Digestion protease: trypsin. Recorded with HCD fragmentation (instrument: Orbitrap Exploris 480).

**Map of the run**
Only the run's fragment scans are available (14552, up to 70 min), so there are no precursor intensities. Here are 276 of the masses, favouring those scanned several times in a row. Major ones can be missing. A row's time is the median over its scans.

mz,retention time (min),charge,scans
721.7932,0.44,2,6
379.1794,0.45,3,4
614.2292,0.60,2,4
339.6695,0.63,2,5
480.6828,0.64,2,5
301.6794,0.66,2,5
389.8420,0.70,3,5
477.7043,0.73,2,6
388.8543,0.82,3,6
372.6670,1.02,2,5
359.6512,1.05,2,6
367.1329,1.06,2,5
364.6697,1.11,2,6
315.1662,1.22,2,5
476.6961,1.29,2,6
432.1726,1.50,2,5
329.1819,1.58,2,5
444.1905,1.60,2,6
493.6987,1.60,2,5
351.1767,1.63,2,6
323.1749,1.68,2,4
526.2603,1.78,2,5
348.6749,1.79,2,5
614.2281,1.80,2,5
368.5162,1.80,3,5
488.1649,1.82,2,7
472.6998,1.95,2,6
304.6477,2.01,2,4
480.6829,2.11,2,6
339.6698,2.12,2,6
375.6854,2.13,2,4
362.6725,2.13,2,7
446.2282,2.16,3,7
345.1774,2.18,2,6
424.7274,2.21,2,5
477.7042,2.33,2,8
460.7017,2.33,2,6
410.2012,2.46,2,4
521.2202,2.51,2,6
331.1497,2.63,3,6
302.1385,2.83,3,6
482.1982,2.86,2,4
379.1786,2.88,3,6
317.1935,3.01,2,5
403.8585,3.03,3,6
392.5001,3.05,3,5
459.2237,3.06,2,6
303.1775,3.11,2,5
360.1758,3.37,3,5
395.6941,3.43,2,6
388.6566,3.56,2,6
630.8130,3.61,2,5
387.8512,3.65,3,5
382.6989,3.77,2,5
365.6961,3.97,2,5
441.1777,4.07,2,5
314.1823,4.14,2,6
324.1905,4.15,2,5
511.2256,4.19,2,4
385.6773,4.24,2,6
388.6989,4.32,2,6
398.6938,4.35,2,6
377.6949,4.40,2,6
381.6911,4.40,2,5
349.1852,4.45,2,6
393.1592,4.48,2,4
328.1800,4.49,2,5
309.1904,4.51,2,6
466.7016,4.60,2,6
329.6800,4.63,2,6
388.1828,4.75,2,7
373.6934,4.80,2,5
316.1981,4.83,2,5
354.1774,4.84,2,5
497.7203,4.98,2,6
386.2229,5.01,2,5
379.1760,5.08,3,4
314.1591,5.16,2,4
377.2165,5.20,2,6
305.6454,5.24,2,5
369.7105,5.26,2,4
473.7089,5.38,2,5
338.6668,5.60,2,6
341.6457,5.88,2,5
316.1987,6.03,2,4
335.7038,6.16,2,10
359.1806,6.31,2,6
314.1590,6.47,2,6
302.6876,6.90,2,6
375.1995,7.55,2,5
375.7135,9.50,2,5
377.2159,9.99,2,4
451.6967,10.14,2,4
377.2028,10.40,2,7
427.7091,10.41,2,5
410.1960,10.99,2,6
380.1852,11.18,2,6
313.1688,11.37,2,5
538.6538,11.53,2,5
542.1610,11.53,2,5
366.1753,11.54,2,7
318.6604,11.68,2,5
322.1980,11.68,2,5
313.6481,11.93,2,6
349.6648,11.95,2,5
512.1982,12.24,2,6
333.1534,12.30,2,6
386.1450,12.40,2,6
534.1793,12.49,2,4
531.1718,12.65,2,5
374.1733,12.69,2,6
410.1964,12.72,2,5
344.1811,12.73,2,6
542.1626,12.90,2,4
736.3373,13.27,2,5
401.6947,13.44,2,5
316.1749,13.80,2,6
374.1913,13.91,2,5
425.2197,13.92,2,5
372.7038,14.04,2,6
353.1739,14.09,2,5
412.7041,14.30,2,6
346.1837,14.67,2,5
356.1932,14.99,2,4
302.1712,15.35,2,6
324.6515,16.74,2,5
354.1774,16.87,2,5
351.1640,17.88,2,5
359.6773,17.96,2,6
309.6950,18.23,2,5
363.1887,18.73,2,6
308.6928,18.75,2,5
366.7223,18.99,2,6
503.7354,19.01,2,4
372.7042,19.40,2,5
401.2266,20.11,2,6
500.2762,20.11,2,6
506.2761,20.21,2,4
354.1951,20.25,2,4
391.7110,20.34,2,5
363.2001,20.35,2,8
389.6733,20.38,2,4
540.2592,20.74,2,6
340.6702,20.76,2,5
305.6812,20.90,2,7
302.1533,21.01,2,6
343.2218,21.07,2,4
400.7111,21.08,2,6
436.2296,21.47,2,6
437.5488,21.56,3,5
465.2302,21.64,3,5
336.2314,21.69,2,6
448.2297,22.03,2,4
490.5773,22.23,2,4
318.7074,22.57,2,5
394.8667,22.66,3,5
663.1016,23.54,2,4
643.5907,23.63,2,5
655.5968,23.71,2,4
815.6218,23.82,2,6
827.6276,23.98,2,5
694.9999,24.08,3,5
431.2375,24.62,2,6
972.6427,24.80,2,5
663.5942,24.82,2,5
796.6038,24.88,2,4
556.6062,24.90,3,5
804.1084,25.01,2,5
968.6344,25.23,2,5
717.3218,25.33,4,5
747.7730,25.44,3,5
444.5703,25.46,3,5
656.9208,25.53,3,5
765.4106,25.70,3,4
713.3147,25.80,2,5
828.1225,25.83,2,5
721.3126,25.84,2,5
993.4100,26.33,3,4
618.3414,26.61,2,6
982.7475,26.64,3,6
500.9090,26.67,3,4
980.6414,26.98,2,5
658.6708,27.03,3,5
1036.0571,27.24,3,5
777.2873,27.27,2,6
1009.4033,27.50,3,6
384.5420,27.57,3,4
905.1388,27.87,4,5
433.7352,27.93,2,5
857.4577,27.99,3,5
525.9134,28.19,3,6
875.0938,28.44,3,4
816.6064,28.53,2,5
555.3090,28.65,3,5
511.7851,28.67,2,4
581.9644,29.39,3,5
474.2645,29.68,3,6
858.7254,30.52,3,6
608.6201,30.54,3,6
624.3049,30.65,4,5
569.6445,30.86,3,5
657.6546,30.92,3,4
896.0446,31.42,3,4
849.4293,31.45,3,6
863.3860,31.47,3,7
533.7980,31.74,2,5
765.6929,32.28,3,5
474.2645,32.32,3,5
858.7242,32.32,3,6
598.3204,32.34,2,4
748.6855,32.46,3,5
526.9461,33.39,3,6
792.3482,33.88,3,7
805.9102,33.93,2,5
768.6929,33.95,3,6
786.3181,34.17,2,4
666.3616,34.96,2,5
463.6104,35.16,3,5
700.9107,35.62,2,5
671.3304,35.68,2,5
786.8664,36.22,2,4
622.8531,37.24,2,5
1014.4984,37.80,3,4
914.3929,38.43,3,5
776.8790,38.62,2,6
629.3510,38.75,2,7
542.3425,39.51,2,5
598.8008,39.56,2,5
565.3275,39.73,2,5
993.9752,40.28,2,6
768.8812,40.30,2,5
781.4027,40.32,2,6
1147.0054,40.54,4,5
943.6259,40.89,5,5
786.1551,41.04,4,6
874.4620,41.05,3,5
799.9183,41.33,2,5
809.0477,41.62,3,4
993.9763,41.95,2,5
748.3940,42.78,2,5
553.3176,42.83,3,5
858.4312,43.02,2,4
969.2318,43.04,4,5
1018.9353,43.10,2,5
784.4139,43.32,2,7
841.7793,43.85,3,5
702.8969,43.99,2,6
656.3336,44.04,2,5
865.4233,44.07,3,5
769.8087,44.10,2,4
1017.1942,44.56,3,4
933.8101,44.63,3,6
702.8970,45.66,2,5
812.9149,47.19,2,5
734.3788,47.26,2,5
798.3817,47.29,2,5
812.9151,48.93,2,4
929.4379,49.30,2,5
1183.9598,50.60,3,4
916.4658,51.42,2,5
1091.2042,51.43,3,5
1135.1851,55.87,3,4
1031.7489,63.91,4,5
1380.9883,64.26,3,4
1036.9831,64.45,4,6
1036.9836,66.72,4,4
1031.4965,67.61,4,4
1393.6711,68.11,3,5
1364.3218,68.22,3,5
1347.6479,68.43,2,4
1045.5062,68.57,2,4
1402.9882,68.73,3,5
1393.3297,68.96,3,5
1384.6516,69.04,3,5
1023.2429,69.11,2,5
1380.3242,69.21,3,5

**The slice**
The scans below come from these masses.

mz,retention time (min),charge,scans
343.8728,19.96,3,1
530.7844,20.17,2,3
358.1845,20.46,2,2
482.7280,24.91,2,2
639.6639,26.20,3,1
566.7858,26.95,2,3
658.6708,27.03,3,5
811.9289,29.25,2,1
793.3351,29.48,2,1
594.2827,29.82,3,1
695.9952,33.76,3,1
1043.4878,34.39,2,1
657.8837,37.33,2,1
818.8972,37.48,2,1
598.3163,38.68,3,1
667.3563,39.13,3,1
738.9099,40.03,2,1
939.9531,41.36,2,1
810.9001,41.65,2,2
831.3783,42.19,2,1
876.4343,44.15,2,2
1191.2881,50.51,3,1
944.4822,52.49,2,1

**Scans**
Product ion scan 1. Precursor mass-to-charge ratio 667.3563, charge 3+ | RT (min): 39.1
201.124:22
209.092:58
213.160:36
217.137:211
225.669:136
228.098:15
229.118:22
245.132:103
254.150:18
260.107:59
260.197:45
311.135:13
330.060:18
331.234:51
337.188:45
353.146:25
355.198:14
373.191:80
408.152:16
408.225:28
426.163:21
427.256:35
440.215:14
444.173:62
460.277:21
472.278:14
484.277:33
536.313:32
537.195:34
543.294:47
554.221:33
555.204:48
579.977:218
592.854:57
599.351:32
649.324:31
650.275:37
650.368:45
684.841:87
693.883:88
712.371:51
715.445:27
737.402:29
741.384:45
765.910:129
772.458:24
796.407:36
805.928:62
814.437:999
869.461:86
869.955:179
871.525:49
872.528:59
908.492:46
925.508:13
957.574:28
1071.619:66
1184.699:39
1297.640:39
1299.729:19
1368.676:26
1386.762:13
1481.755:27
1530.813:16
ID: LMQPGSSDINLERVEALK
Probability: 99%
What each peak is: int(DI-CO) = 201.124; a2 = 217.137; int(DI) = 229.118; b2 = 245.132; int(MQ) = 260.107; y2 = 260.197; y3 = 331.234; b3 = 373.191; int(PGSSD) = 444.173; y4 = 460.277; y9²⁺ = 536.313; y15³⁺ = 543.294; y10²⁺ = 592.854; y11²⁺ = 650.368; y12²⁺ = 693.883; y6 = 715.445; y13²⁺ = 737.402; y14²⁺ = 765.910; y15-NH3²⁺ = 805.928; y15²⁺ = 814.437; y16-H2O²⁺ = 869.461; y16-NH3²⁺ = 869.955; y8 = 957.574; y9 = 1071.619; y10 = 1184.699; y11 = 1299.729; y12 = 1386.762; y14 = 1530.813

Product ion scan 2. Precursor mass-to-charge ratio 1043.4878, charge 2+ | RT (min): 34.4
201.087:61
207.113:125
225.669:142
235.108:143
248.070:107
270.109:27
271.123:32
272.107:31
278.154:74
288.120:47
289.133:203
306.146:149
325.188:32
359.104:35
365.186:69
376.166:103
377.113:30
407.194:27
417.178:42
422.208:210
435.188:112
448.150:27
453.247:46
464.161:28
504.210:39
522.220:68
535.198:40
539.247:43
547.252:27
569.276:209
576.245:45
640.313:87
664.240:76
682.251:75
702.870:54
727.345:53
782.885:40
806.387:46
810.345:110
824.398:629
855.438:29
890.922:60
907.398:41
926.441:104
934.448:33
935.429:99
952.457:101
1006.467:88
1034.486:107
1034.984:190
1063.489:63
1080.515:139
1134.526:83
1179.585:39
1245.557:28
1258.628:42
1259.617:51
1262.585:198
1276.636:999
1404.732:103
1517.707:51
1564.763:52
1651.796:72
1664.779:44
ID: SFAESC(cam)KPVQQPSAFGSMK
Probability: 99%
What each peak is: int(AE) = 201.087; a2 = 207.113; b2 = 235.108; int(SC(cam)) = 248.070; int(AES-H2O) = 270.109; y2 = 278.154; int(AES) = 288.120; int(C(cam)K) = 289.133; b3 = 306.146; int(PVQ) = 325.188; int(ESC(cam)-H2O) = 359.104; y3 = 365.186; int(SC(cam)K) = 376.166; int(ESC(cam)) = 377.113; a4 = 407.194; b4-H2O = 417.178; y4 = 422.208; b4 = 435.188; int(AESC(cam)) = 448.150; int(PVQQ) = 453.247; b5-H2O = 504.210; b5 = 522.220; int(PSAFGS) = 547.252; y5 = 569.276; y6 = 640.313; b6-H2O = 664.240; b6 = 682.251; y13²⁺ = 702.870; y7 = 727.345; y14²⁺ = 782.885; y8-H2O = 806.387; b7 = 810.345; y8 = 824.398; y16²⁺ = 890.922; b8 = 907.398; y17²⁺ = 926.441; y9-H2O = 934.448; y9-NH3 = 935.429; y9 = 952.457; b9 = 1006.467; parent-H2O²⁺ = 1034.486; parent-NH3²⁺ = 1034.984; y10-NH3 = 1063.489; y10 = 1080.515; b10 = 1134.526; y11 = 1179.585; b11-NH3 = 1245.557; y12-H2O = 1258.628; y12-NH3 = 1259.617; b11 = 1262.585; y12 = 1276.636; y13 = 1404.732; b14 = 1517.707; y14 = 1564.763; y15 = 1651.796; b15 = 1664.779

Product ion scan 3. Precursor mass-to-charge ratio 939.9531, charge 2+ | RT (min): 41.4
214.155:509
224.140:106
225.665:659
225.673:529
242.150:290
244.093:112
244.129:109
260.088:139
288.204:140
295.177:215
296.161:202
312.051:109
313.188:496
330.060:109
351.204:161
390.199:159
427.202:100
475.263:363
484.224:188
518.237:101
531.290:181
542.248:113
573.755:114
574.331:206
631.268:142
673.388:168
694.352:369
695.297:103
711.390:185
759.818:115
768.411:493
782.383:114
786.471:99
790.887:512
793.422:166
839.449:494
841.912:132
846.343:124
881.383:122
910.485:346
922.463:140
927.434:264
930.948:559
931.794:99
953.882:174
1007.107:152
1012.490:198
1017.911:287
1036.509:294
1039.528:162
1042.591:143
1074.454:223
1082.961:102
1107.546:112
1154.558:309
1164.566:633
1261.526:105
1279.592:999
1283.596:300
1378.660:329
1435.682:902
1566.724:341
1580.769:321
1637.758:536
ID: QIAMGVDGANEVYNEIR
Probability: 99%
What each peak is: a2 = 214.155; b2-H2O = 224.140; b2 = 242.150; int(NE) = 244.093; y2 = 288.204; b3-H2O = 295.177; b3-NH3 = 296.161; b3 = 313.188; b4-NH3 = 427.202; b5-NH3 = 484.224; y4 = 531.290; y5 = 694.352; y6 = 793.422; y7 = 922.463; parent-H2O²⁺ = 930.948; y8 = 1036.509; y9 = 1107.546; y10 = 1164.566; y11 = 1279.592; y12 = 1378.660; y13 = 1435.682; y14 = 1566.724; y15 = 1637.758

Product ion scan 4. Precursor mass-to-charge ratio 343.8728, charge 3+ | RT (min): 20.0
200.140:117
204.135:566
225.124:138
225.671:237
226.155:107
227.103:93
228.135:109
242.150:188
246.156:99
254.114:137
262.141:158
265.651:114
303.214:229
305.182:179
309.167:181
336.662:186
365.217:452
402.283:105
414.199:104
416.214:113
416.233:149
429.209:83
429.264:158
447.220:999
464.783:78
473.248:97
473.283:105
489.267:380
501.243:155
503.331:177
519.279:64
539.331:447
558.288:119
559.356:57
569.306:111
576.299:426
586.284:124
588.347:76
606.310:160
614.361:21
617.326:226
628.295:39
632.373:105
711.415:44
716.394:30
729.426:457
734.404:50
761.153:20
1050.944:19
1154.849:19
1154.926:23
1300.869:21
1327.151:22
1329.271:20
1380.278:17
ID: TAKPETVKR
Probability: 99%
What each peak is: y2 = 303.214; y6²⁺ = 365.217; y3 = 402.283; y7²⁺ = 429.264; y8²⁺ = 464.783; y4 = 503.331; y5-H2O = 614.361; y5 = 632.373; y6-H2O = 711.415; y6 = 729.426

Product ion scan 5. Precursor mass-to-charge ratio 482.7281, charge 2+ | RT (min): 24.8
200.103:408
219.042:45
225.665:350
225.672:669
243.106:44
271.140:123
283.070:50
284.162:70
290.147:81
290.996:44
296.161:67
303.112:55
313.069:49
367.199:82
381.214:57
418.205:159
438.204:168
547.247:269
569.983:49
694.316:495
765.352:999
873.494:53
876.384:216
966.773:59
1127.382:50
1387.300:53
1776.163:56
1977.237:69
ID: AQAFEQDR
Probability: 99%
What each peak is: b2 = 200.103; b3 = 271.140; y2 = 290.147; b4 = 418.205; y7-H2O²⁺ = 438.204; b5 = 547.247; y5 = 694.316; y6 = 765.352; y7-NH3 = 876.384

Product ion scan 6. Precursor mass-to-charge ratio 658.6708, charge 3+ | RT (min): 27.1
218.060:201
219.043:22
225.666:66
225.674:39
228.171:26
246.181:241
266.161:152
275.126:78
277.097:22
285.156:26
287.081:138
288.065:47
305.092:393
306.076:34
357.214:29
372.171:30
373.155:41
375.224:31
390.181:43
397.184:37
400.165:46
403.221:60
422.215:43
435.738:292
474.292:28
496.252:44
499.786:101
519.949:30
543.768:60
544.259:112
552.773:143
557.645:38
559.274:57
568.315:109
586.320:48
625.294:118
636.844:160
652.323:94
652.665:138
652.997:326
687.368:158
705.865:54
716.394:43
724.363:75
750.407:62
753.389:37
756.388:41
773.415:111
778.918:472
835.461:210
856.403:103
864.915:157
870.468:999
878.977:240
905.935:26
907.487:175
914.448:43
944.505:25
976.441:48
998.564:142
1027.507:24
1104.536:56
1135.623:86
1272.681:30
ID: C(cam)GSLGNIHHKPGGGQVEVK
Probability: 99%
What each peak is: b2 = 218.060; y2-H2O = 228.171; y2 = 246.181; int(HK) = 266.161; int(HH) = 275.126; a3 = 277.097; int(LGN) = 285.156; b3-H2O = 287.081; b3 = 305.092; y3-H2O = 357.214; y3 = 375.224; int(PGGGQ) = 397.184; b4-H2O = 400.165; int(HHK) = 403.221; int(GNIH) = 422.215; y9²⁺ = 435.738; y4 = 474.292; int(PGGGQV) = 496.252; y10²⁺ = 499.786; b10-H2O²⁺ = 543.768; b10-NH3²⁺ = 544.259; b10²⁺ = 552.773; y11²⁺ = 568.315; y17³⁺ = 586.320; y12²⁺ = 636.844; parent-H2O³⁺ = 652.665; parent-NH3³⁺ = 652.997; y7 = 716.394; y14²⁺ = 750.407; y8-NH3 = 756.388; y8 = 773.415; y15²⁺ = 778.918; y16²⁺ = 835.461; b17-NH3²⁺ = 856.403; b17²⁺ = 864.915; y9 = 870.468; y17²⁺ = 878.977; b18-NH3²⁺ = 905.935; y18²⁺ = 907.487; b18²⁺ = 914.448; b9 = 976.441; y10 = 998.564; b10 = 1104.536; y11 = 1135.623; y12 = 1272.681

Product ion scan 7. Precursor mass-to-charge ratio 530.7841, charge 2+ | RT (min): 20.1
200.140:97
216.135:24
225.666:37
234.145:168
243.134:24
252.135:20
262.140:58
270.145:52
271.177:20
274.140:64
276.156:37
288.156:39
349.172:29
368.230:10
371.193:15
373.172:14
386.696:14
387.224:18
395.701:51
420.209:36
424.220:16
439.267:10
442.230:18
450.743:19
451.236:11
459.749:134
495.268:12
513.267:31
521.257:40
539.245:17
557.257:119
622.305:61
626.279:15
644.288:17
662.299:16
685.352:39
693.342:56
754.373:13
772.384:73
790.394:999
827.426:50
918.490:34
ID: AAKPATTADSK
Probability: 99%
What each peak is: int(AK) = 200.140; y2-H2O = 216.135; y2 = 234.145; int(PAT-H2O) = 252.135; int(PAT) = 270.145; b3 = 271.177; int(ATT) = 274.140; y3 = 349.172; b4 = 368.230; int(PATT) = 371.193; y8-H2O²⁺ = 386.696; y8²⁺ = 395.701; y4 = 420.209; b5 = 439.267; int(PATTA) = 442.230; y9-H2O²⁺ = 450.743; y9-NH3²⁺ = 451.236; y9²⁺ = 459.749; y10²⁺ = 495.268; y5 = 521.257; int(PATTAD) = 557.257; y6 = 622.305; y7 = 693.342; y8-H2O = 772.384; y8 = 790.394; b9 = 827.426; y9 = 918.490

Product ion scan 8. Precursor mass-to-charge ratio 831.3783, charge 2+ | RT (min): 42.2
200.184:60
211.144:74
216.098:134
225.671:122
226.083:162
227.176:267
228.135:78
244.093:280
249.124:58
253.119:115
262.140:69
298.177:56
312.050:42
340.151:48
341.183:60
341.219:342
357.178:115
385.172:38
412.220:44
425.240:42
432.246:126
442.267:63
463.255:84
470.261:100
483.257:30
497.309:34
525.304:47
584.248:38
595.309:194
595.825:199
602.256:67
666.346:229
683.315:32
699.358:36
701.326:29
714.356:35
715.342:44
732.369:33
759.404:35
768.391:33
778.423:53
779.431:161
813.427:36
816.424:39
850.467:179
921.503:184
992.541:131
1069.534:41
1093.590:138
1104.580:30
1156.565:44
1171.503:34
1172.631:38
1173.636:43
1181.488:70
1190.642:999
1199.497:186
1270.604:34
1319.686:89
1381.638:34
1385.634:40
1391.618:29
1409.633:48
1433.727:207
ID: EFDNSYTRGEPLSF
Probability: 90%
What each peak is: a2 = 249.124; y2 = 253.119; y4 = 463.255; y9 = 1069.534; y10 = 1156.565; a10 = 1171.503; b10-H2O = 1181.488; b10 = 1199.497; y11 = 1270.604; a12 = 1381.638; y12 = 1385.634; b12-H2O = 1391.618; b12 = 1409.633

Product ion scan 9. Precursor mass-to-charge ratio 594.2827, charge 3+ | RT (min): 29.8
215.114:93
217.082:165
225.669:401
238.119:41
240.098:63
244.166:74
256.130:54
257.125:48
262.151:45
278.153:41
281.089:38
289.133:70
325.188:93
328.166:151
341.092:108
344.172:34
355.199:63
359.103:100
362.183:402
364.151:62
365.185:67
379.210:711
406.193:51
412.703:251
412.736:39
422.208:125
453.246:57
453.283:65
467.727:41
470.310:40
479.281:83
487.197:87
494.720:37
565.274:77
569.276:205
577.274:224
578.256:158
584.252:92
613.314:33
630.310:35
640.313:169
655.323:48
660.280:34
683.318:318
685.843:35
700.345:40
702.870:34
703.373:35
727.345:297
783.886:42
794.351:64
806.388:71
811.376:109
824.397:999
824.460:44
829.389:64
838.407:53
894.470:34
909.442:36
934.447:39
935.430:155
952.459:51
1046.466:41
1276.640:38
Relative to scan 2, the neutral mass is about 305.13 Da lighter. Recurring here: that scan's y4, y5, y6, y7, y8, y9, y12 and y13²⁺. Shifted by that mass: that scan's b5 to 217.082 (b2 here), b10 to 829.389 (b7 here).
ID: ESC(cam)KPVQQPSAFGSMK
Probability: 99%
What each peak is: b2 = 217.082; int(PSA-H2O) = 238.119; int(PSA) = 256.130; int(QQ) = 257.125; y2 = 278.153; int(C(cam)K) = 289.133; int(PVQ) = 325.188; b3-H2O = 359.103; y3 = 365.185; b7-H2O²⁺ = 406.193; y8²⁺ = 412.703; y4 = 422.208; int(PVQQ) = 453.246; int(KPVQ) = 453.283; y9-H2O²⁺ = 467.727; b4-H2O = 487.197; y5 = 569.276; b5-H2O = 584.252; y12-NH3²⁺ = 630.310; y6 = 640.313; b6-H2O = 683.318; y13²⁺ = 702.870; y13²⁺ isotope = 703.373; y7 = 727.345; y8-H2O = 806.388; b7-H2O = 811.376; y8 = 824.397; b7 = 829.389; y9-H2O = 934.447; y9-NH3 = 935.430; y9 = 952.459; y12 = 1276.640

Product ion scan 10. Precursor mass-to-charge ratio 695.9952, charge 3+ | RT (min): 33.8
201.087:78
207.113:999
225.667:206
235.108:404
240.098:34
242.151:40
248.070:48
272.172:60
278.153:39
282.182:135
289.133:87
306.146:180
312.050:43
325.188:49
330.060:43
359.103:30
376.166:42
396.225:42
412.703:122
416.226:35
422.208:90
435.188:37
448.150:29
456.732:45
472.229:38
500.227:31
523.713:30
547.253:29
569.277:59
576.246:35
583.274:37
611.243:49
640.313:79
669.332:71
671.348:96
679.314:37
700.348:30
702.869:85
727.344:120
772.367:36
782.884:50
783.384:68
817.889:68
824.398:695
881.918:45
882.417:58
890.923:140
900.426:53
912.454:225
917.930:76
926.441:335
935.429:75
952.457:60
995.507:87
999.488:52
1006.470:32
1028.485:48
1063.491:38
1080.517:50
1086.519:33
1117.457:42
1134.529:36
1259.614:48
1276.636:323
The same neutral mass as scan 2, in a different charge state. The peaks in common include scan 2's y8, y9, y10, y12, y13²⁺, y14²⁺, y16²⁺ and y17²⁺.
ID: SFAESC(cam)KPVQQPSAFGSMK
Probability: 99%
What each peak is: int(AE) = 201.087; a2 = 207.113; b2 = 235.108; int(SC(cam)) = 248.070; y2 = 278.153; int(C(cam)K) = 289.133; b3 = 306.146; int(PVQ) = 325.188; int(SC(cam)K) = 376.166; y8²⁺ = 412.703; y4 = 422.208; b4 = 435.188; int(AESC(cam)) = 448.150; int(PSAFGS) = 547.253; y5 = 569.277; y6 = 640.313; y13²⁺ = 702.869; y7 = 727.344; y14²⁺ = 782.884; y14²⁺ isotope = 783.384; y15-NH3²⁺ = 817.889; y8 = 824.398; y16-H2O²⁺ = 881.918; y16-NH3²⁺ = 882.417; y16²⁺ = 890.923; y17-NH3²⁺ = 917.930; y17²⁺ = 926.441; y9-NH3 = 935.429; y9 = 952.457; b9 = 1006.470; y10-NH3 = 1063.491; y10 = 1080.517; b10 = 1134.529; y12-NH3 = 1259.614; y12 = 1276.636

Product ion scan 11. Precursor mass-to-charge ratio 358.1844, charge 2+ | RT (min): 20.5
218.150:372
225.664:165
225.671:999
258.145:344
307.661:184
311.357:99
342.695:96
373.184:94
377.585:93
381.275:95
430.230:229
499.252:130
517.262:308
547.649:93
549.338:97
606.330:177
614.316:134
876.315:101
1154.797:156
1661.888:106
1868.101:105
ID: TPSPDAK
Probability: 98%
What each peak is: y2 = 218.150; a3 = 258.145; y6²⁺ = 307.661; y4 = 430.230; y5-H2O = 499.252; y5 = 517.262; y6 = 614.316

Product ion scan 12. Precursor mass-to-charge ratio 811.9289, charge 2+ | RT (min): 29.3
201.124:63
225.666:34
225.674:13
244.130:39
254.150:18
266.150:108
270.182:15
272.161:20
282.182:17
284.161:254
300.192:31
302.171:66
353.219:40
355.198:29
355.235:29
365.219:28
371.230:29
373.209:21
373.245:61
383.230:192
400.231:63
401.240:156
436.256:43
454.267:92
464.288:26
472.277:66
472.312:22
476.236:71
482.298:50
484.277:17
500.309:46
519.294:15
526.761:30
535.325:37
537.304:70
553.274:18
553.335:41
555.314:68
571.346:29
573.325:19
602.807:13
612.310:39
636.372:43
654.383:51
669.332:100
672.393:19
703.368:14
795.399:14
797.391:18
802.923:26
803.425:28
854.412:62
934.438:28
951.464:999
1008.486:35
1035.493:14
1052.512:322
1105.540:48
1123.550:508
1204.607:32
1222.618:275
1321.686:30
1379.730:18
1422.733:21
ID: VTTVVATPGQGPDRPQ
Probability: 99%
What each peak is: b2 = 201.124; y2 = 244.130; int(VAT-H2O) = 254.150; int(VVA) = 270.182; int(VAT) = 272.161; int(TVV-H2O) = 282.182; b3-H2O = 284.161; int(TVV) = 300.192; b3 = 302.171; int(TVVA) = 371.230; a4 = 373.245; b4-H2O = 383.230; y3 = 400.231; b4 = 401.240; a5 = 472.312; y9²⁺ = 476.236; b5-H2O = 482.298; b5 = 500.309; y10²⁺ = 526.761; y11-H2O²⁺ = 553.274; b6-H2O = 553.335; b6 = 571.346; y12-H2O²⁺ = 602.807; y5 = 612.310; b7-H2O = 654.383; y6 = 669.332; b7 = 672.393; y7 = 797.391; parent-H2O²⁺ = 802.923; parent-H2O²⁺ isotope = 803.425; y8 = 854.412; y9-NH3 = 934.438; y9 = 951.464; y10-NH3 = 1035.493; y10 = 1052.512; y11-H2O = 1105.540; y11 = 1123.550; y12-H2O = 1204.607; y12 = 1222.618; y13 = 1321.686; b14 = 1379.730; y14 = 1422.733

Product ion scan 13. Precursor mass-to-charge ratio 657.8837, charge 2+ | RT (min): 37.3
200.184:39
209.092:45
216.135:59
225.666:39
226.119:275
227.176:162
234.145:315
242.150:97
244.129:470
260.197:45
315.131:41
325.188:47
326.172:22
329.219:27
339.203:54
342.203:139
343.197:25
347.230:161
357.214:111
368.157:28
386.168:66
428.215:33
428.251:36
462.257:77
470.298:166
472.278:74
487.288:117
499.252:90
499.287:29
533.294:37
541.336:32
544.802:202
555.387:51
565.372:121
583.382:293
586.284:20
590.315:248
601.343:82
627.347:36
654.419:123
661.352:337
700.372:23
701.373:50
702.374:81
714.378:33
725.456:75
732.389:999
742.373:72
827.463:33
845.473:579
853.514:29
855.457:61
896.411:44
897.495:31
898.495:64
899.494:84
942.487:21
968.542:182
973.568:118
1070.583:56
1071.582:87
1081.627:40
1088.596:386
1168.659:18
ID: LIDKIAAGADISK
Probability: 99%
What each peak is: y2-H2O = 216.135; b2 = 227.176; y2 = 234.145; int(DK) = 244.129; int(AGAD) = 315.131; y3-H2O = 329.219; b3 = 342.203; y3 = 347.230; int(IDK) = 357.214; int(DKIA) = 428.251; y4 = 462.257; b4 = 470.298; y10²⁺ = 487.288; y5 = 533.294; y11²⁺ = 544.802; a5 = 555.387; b5-H2O = 565.372; b5 = 583.382; y6 = 590.315; y12²⁺ = 601.343; b6 = 654.419; y7 = 661.352; y8-H2O = 714.378; b7 = 725.456; y8 = 732.389; y9-H2O = 827.463; y9 = 845.473; b9 = 853.514; b10 = 968.542; y10 = 973.568; y11-H2O = 1070.583; b11 = 1081.627; y11 = 1088.596; b12 = 1168.659

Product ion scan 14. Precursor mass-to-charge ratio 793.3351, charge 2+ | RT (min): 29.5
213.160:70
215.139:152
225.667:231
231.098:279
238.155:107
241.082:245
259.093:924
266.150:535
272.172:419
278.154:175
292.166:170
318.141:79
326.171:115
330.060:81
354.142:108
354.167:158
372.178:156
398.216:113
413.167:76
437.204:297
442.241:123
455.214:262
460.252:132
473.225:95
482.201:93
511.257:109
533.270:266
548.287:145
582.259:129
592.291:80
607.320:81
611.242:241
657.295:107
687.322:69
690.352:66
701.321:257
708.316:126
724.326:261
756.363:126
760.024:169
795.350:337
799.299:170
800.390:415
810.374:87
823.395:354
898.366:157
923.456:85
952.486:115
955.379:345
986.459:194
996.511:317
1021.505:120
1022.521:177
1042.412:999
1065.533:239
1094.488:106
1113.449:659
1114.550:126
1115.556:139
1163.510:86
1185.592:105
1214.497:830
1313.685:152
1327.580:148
ID: EEITASC(cam)SC(cam)GNVMK
Probability: 99%
What each peak is: int(IT) = 215.139; a2 = 231.098; b2-H2O = 241.082; b2 = 259.093; y2 = 278.154; b3-H2O = 354.167; b3 = 372.178; b4-H2O = 455.214; b4 = 473.225; y5 = 548.287; y6 = 708.316; y7 = 795.350; y8 = 955.379; y9 = 1042.412; y10 = 1113.449; y11 = 1214.497; y12 = 1327.580

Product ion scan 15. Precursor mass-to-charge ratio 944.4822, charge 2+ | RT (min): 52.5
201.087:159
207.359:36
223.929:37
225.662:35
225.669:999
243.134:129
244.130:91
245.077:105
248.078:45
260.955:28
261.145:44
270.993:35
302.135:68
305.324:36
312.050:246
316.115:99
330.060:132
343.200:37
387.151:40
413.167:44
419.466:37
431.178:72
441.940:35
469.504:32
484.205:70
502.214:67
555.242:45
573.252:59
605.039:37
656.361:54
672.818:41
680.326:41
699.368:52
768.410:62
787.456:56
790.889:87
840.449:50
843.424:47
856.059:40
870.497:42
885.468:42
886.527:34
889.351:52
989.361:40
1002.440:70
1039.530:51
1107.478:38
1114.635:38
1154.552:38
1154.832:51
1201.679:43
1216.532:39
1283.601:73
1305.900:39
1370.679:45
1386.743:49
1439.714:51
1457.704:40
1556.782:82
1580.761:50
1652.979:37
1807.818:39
ID: SVDEAANSDIVDKLVAEL
Probability: 99%
What each peak is: y2-H2O = 243.134; y2 = 261.145; b3 = 302.135; int(DEA) = 316.115; int(VDK) = 343.200; int(DEAA) = 387.151; b4-H2O = 413.167; b4 = 431.178; b5-H2O = 484.205; b5 = 502.214; b6-H2O = 555.242; b6 = 573.252; b13²⁺ = 672.818; y7 = 787.456; y8 = 886.527; b9 = 889.351; b10 = 1002.440; y10 = 1114.635; y11 = 1201.679; b12 = 1216.532; y13 = 1386.743; b14-H2O = 1439.714; b14 = 1457.704; b15 = 1556.782

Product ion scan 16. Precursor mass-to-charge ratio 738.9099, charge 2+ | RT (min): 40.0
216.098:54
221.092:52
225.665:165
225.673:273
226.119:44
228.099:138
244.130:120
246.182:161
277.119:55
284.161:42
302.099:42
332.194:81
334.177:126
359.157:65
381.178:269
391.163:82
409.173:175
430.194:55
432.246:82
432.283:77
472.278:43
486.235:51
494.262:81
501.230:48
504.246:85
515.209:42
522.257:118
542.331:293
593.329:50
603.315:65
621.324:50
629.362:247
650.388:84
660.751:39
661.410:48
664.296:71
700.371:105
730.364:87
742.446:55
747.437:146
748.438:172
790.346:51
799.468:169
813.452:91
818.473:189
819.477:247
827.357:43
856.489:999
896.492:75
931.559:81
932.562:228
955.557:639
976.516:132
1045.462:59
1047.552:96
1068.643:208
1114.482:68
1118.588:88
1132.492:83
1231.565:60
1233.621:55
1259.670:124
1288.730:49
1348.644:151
ID: STGYLVGGISPLGQK
Probability: 99%
What each peak is: int(GY) = 221.092; b3-H2O = 228.099; y3 = 332.194; int(GYL) = 334.177; a4 = 381.178; b4-H2O = 391.163; b4 = 409.173; a5 = 494.262; b5-H2O = 504.246; b5 = 522.257; y5 = 542.331; a6 = 593.329; b6-H2O = 603.315; b6 = 621.324; y6 = 629.362; y7 = 742.446; y8 = 799.468; y9 = 856.489; y10 = 955.557; y11 = 1068.643; y13 = 1288.730

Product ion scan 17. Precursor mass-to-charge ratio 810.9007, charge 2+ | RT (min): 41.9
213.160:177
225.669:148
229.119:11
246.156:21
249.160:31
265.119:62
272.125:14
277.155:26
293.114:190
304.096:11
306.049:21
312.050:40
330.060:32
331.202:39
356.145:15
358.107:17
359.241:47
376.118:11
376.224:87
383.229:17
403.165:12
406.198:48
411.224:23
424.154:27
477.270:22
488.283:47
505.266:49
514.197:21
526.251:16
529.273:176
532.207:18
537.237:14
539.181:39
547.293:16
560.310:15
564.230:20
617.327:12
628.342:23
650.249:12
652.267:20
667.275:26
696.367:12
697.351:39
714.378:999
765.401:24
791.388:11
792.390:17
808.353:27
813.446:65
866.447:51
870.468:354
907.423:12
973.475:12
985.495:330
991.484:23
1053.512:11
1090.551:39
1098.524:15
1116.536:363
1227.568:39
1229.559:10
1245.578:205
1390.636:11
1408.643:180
ID: VLYEMDGVPEELAR
Probability: 99%
What each peak is: b2 = 213.160; y2 = 246.156; int(LY-CO) = 249.160; int(YE-CO) = 265.119; int(DGV) = 272.125; int(LY) = 277.155; int(YE) = 293.114; int(MDG) = 304.096; int(PEE) = 356.145; int(EMD-H2O) = 358.107; y3 = 359.241; int(EMD) = 376.118; b3 = 376.224; int(MDGV) = 403.165; int(LYE) = 406.198; int(YEM) = 424.154; a4 = 477.270; y4 = 488.283; b4 = 505.266; int(LYEM) = 537.237; int(YEMD) = 539.181; y5 = 617.327; y6-H2O = 696.367; y6-NH3 = 697.351; y6 = 714.378; b7 = 808.353; y7 = 813.446; y8 = 870.468; b8 = 907.423; y9 = 985.495; y10-H2O = 1098.524; y10 = 1116.536; y11-H2O = 1227.568; y11 = 1245.578; y12-H2O = 1390.636; y12 = 1408.643

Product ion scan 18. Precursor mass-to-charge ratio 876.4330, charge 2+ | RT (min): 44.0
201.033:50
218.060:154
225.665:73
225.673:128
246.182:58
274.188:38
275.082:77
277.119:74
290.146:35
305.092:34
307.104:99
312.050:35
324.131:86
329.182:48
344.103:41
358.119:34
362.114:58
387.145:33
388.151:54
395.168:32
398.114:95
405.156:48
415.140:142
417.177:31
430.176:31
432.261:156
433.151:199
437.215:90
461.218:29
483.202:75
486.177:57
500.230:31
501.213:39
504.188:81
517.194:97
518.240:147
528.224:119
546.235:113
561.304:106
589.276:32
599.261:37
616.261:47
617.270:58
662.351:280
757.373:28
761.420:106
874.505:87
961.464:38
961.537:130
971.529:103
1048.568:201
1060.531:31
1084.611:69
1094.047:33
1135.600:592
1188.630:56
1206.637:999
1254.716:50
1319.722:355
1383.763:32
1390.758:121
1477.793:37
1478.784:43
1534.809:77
ID: GC(cam)GSAIASSSLVTEWVK
Probability: 99%
What each peak is: b2 = 218.060; y2 = 246.182; b3 = 275.082; int(C(cam)GS) = 305.092; int(GSAI) = 329.182; b4-H2O = 344.103; b4 = 362.114; a5 = 405.156; b5-H2O = 415.140; int(TEW) = 417.177; y3 = 432.261; b5 = 433.151; a6 = 518.240; b6-H2O = 528.224; b6 = 546.235; y4 = 561.304; a7 = 589.276; b7-H2O = 599.261; b7 = 617.270; y5 = 662.351; y6 = 761.420; y7 = 874.505; y8 = 961.537; y9 = 1048.568; y10 = 1135.600; y11-H2O = 1188.630; y11 = 1206.637; y12 = 1319.722; y13 = 1390.758; y14 = 1477.793; y15 = 1534.809

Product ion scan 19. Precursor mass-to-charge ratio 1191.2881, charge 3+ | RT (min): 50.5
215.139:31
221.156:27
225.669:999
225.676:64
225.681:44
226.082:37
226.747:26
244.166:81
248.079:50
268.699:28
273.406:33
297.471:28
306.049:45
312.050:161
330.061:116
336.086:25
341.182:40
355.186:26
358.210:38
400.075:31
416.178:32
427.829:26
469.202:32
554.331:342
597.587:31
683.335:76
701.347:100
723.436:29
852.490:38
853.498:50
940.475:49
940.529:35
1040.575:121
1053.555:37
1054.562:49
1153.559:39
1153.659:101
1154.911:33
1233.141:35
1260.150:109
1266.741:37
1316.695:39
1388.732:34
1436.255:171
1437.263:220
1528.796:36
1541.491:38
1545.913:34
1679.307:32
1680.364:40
ID: TIATENAPAAIGPYVQGVDLGNMIITSGQIPVNPK and a sodium ion in place of a proton (+21.982 Da), position not fixed by the fragments
Probability: 40%
Competing matches: another sequence or form (60%)
What each peak is: b2 = 215.139; y2 = 244.166; y3-NH3 = 341.182; y3 = 358.210; int(ATEN) = 416.178; y5 = 554.331; b7-H2O = 683.335; b7 = 701.347; y8 = 852.490; b10 = 940.475; y10 = 1040.575; b11 = 1053.555; y11 = 1153.659; y24²⁺ = 1260.150; y12 = 1266.741; y25²⁺ = 1316.695; y28²⁺ = 1436.255; y30²⁺ = 1528.796

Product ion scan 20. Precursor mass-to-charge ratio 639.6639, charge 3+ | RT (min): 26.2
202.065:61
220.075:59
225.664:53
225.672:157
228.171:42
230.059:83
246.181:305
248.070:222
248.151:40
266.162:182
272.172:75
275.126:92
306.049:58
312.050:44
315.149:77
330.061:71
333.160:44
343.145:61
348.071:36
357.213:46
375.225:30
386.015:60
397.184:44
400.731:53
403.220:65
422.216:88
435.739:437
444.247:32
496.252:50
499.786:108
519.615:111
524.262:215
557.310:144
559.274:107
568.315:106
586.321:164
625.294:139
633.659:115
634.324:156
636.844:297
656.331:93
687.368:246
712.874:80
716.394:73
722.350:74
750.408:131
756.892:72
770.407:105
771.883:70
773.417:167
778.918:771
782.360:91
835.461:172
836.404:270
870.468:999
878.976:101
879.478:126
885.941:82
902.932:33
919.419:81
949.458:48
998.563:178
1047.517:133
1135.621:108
Against scan 6, the neutral mass is about 57.02 Da lighter. Shared peaks include that scan's y11, y11²⁺, y12²⁺, y14²⁺, y15²⁺, y16²⁺, y17²⁺ and y17³⁺. Shifted by that mass, divided by the ion's charge: that scan's b3 to 248.070, b9 to 919.419, b10 to 1047.517, b10²⁺ to 524.262, b17²⁺ to 836.404.
ID: CGSLGNIHHKPGGGQVEVK
Probability: 99%
What each peak is: a3 = 220.075; y2-H2O = 228.171; b3-H2O = 230.059; y2 = 246.181; b3 = 248.070; int(HK) = 266.162; int(HH) = 275.126; b4-H2O = 343.145; y3-H2O = 357.213; y3 = 375.225; int(PGGGQ) = 397.184; int(HHK) = 403.220; int(GNIH) = 422.216; y9²⁺ = 435.739; int(PGGGQV) = 496.252; y10²⁺ = 499.786; b10²⁺ = 524.262; y16³⁺ = 557.310; y11²⁺ = 568.315; y17³⁺ = 586.321; parent-H2O³⁺ = 633.659; y12²⁺ = 636.844; y7 = 716.394; b15²⁺ = 722.350; y14²⁺ = 750.408; y15-NH3²⁺ = 770.407; b16²⁺ = 771.883; y8 = 773.417; y15²⁺ = 778.918; b8 = 782.360; y16²⁺ = 835.461; b17²⁺ = 836.404; y9 = 870.468; y17²⁺ = 878.976; y17²⁺ isotope = 879.478; b18²⁺ = 885.941; b9 = 919.419; y10 = 998.563; b10 = 1047.517; y11 = 1135.621

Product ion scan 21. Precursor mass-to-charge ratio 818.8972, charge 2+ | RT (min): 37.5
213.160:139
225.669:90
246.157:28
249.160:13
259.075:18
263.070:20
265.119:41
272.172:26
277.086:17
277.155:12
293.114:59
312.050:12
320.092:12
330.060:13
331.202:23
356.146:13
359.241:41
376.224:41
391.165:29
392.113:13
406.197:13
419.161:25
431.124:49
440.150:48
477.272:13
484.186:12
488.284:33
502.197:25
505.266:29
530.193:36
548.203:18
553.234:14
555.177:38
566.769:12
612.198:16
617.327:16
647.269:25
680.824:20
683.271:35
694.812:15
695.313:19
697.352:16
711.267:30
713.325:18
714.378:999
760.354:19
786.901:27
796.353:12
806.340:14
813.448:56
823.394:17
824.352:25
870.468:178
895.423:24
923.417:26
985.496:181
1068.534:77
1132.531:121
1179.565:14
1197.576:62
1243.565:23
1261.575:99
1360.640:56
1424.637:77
Against scan 17, the neutral mass is about 15.99 Da heavier. Recurring here: scan 17's y2, y3, y4, y5, y6, y7, y8 and y9. Shifted by that mass: scan 17's b7 to 824.352, b8 to 923.417, y10 to 1132.531, y11 to 1261.575, y12 to 1424.637.
ID: VLYEM(ox)DGVPEELAR
Probability: 99%
What each peak is: b2 = 213.160; y2 = 246.157; int(LY-CO) = 249.160; int(EM(ox)-H2O) = 259.075; int(M(ox)D) = 263.070; int(YE-CO) = 265.119; int(EM(ox)) = 277.086; int(LY) = 277.155; int(YE) = 293.114; int(M(ox)DG) = 320.092; int(PEE) = 356.146; y3 = 359.241; b3 = 376.224; int(EM(ox)D) = 392.113; int(LYE) = 406.197; int(M(ox)DGV) = 419.161; int(YEM(ox)) = 440.150; a4 = 477.272; y4 = 488.284; b4 = 505.266; int(LYEM(ox)) = 553.234; int(YEM(ox)D) = 555.177; y10²⁺ = 566.769; y5 = 617.327; y6-NH3 = 697.352; y6 = 714.378; y13-H2O²⁺ = 760.354; parent-CH4SO²⁺ = 786.901; a7 = 796.353; b7-H2O = 806.340; y7 = 813.448; b7 = 824.352; y8 = 870.468; a8 = 895.423; b8 = 923.417; y9 = 985.496; y10-CH4SO = 1068.534; y10 = 1132.531; y11-CH4SO = 1197.576; y11-H2O = 1243.565; y11 = 1261.575; y12-CH4SO = 1360.640; y12 = 1424.637

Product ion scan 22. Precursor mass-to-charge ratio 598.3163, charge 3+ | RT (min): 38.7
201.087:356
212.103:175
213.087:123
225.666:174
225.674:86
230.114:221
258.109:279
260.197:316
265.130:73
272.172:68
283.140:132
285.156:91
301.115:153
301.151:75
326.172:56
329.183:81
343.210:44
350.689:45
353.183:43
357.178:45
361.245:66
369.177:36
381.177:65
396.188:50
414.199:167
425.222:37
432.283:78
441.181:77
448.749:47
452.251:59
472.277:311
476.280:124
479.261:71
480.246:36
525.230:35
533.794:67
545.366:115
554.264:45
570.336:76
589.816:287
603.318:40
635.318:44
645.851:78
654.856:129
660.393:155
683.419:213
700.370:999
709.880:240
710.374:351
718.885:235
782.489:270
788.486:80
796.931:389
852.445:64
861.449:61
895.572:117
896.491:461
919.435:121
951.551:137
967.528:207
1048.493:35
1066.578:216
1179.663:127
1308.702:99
ID: AEGVQEIDYKDIATLK
Probability: 99%
What each peak is: b2 = 201.087; a3 = 230.114; b3 = 258.109; y2 = 260.197; int(GVQ) = 285.156; a4 = 329.183; b4 = 357.178; y3 = 361.245; int(EGVQ) = 414.199; y4 = 432.283; y8²⁺ = 476.280; y9²⁺ = 533.794; y5 = 545.366; y11-H2O²⁺ = 645.851; y11²⁺ = 654.856; y6 = 660.393; y12-H2O²⁺ = 709.880; y12-NH3²⁺ = 710.374; y12²⁺ = 718.885; y7 = 788.486; y14²⁺ = 796.931; y15-H2O²⁺ = 852.445; y15²⁺ = 861.449; y8 = 951.551; y9 = 1066.578; y10 = 1179.663; y11 = 1308.702

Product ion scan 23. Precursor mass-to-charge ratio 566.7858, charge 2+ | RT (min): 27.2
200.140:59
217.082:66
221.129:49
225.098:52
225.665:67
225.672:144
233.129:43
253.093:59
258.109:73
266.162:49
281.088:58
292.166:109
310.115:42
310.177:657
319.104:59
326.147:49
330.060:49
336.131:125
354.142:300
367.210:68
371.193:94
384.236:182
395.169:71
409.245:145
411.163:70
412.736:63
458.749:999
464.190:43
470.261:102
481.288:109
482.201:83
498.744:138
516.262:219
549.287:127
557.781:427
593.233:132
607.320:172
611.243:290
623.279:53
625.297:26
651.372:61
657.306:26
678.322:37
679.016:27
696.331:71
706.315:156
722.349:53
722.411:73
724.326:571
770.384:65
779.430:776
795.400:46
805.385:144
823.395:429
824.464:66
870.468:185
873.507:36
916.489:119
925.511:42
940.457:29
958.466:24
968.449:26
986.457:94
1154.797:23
ID: TDHGAEIVYK
Probability: 99%
What each peak is: b2 = 217.082; int(DH-CO) = 225.098; int(DH) = 253.093; int(GAE) = 258.109; y2-H2O = 292.166; int(DHG) = 310.115; y2 = 310.177; a3 = 326.147; b3-H2O = 336.131; b3 = 354.142; int(GAEI) = 371.193; int(HGAE) = 395.169; y3 = 409.245; b4 = 411.163; y8²⁺ = 458.749; b5-H2O = 464.190; b5 = 482.201; y9²⁺ = 516.262; parent-H2O²⁺ = 557.781; b6-H2O = 593.233; b6 = 611.243; y5 = 651.372; a7 = 696.331; b7-H2O = 706.315; y6 = 722.411; b7 = 724.326; y7 = 779.430; a8 = 795.400; b8-H2O = 805.385; b8 = 823.395; y8 = 916.489; a9 = 958.466; b9-H2O = 968.449; b9 = 986.457

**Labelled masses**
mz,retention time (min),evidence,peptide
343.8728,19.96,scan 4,TAKPETVKR
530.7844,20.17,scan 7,AAKPATTADSK
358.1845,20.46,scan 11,TPSPDAK
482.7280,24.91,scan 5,AQAFEQDR
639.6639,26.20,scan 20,CGSLGNIHHKPGGGQVEVK
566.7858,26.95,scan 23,TDHGAEIVYK
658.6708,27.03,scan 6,C(cam)GSLGNIHHKPGGGQVEVK
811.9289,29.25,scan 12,VTTVVATPGQGPDRPQ
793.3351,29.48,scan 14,EEITASC(cam)SC(cam)GNVMK
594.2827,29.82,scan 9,ESC(cam)KPVQQPSAFGSMK
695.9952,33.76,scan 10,SFAESC(cam)KPVQQPSAFGSMK
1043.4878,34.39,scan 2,SFAESC(cam)KPVQQPSAFGSMK
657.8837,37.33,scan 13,LIDKIAAGADISK
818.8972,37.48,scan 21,VLYEM(ox)DGVPEELAR
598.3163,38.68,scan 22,AEGVQEIDYKDIATLK
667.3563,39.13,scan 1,LMQPGSSDINLERVEALK
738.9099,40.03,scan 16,STGYLVGGISPLGQK
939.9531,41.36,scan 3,QIAMGVDGANEVYNEIR
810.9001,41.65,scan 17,VLYEMDGVPEELAR
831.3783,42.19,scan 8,EFDNSYTRGEPLSF
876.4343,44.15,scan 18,GC(cam)GSAIASSSLVTEWVK
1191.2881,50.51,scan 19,TIATENAPAAIGPYVQGVDLGNMIITSGQIPVNPK + a sodium ion in place of a proton (+21.982 Da) (site open) (only a guess)
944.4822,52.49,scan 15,SVDEAANSDIVDKLVAEL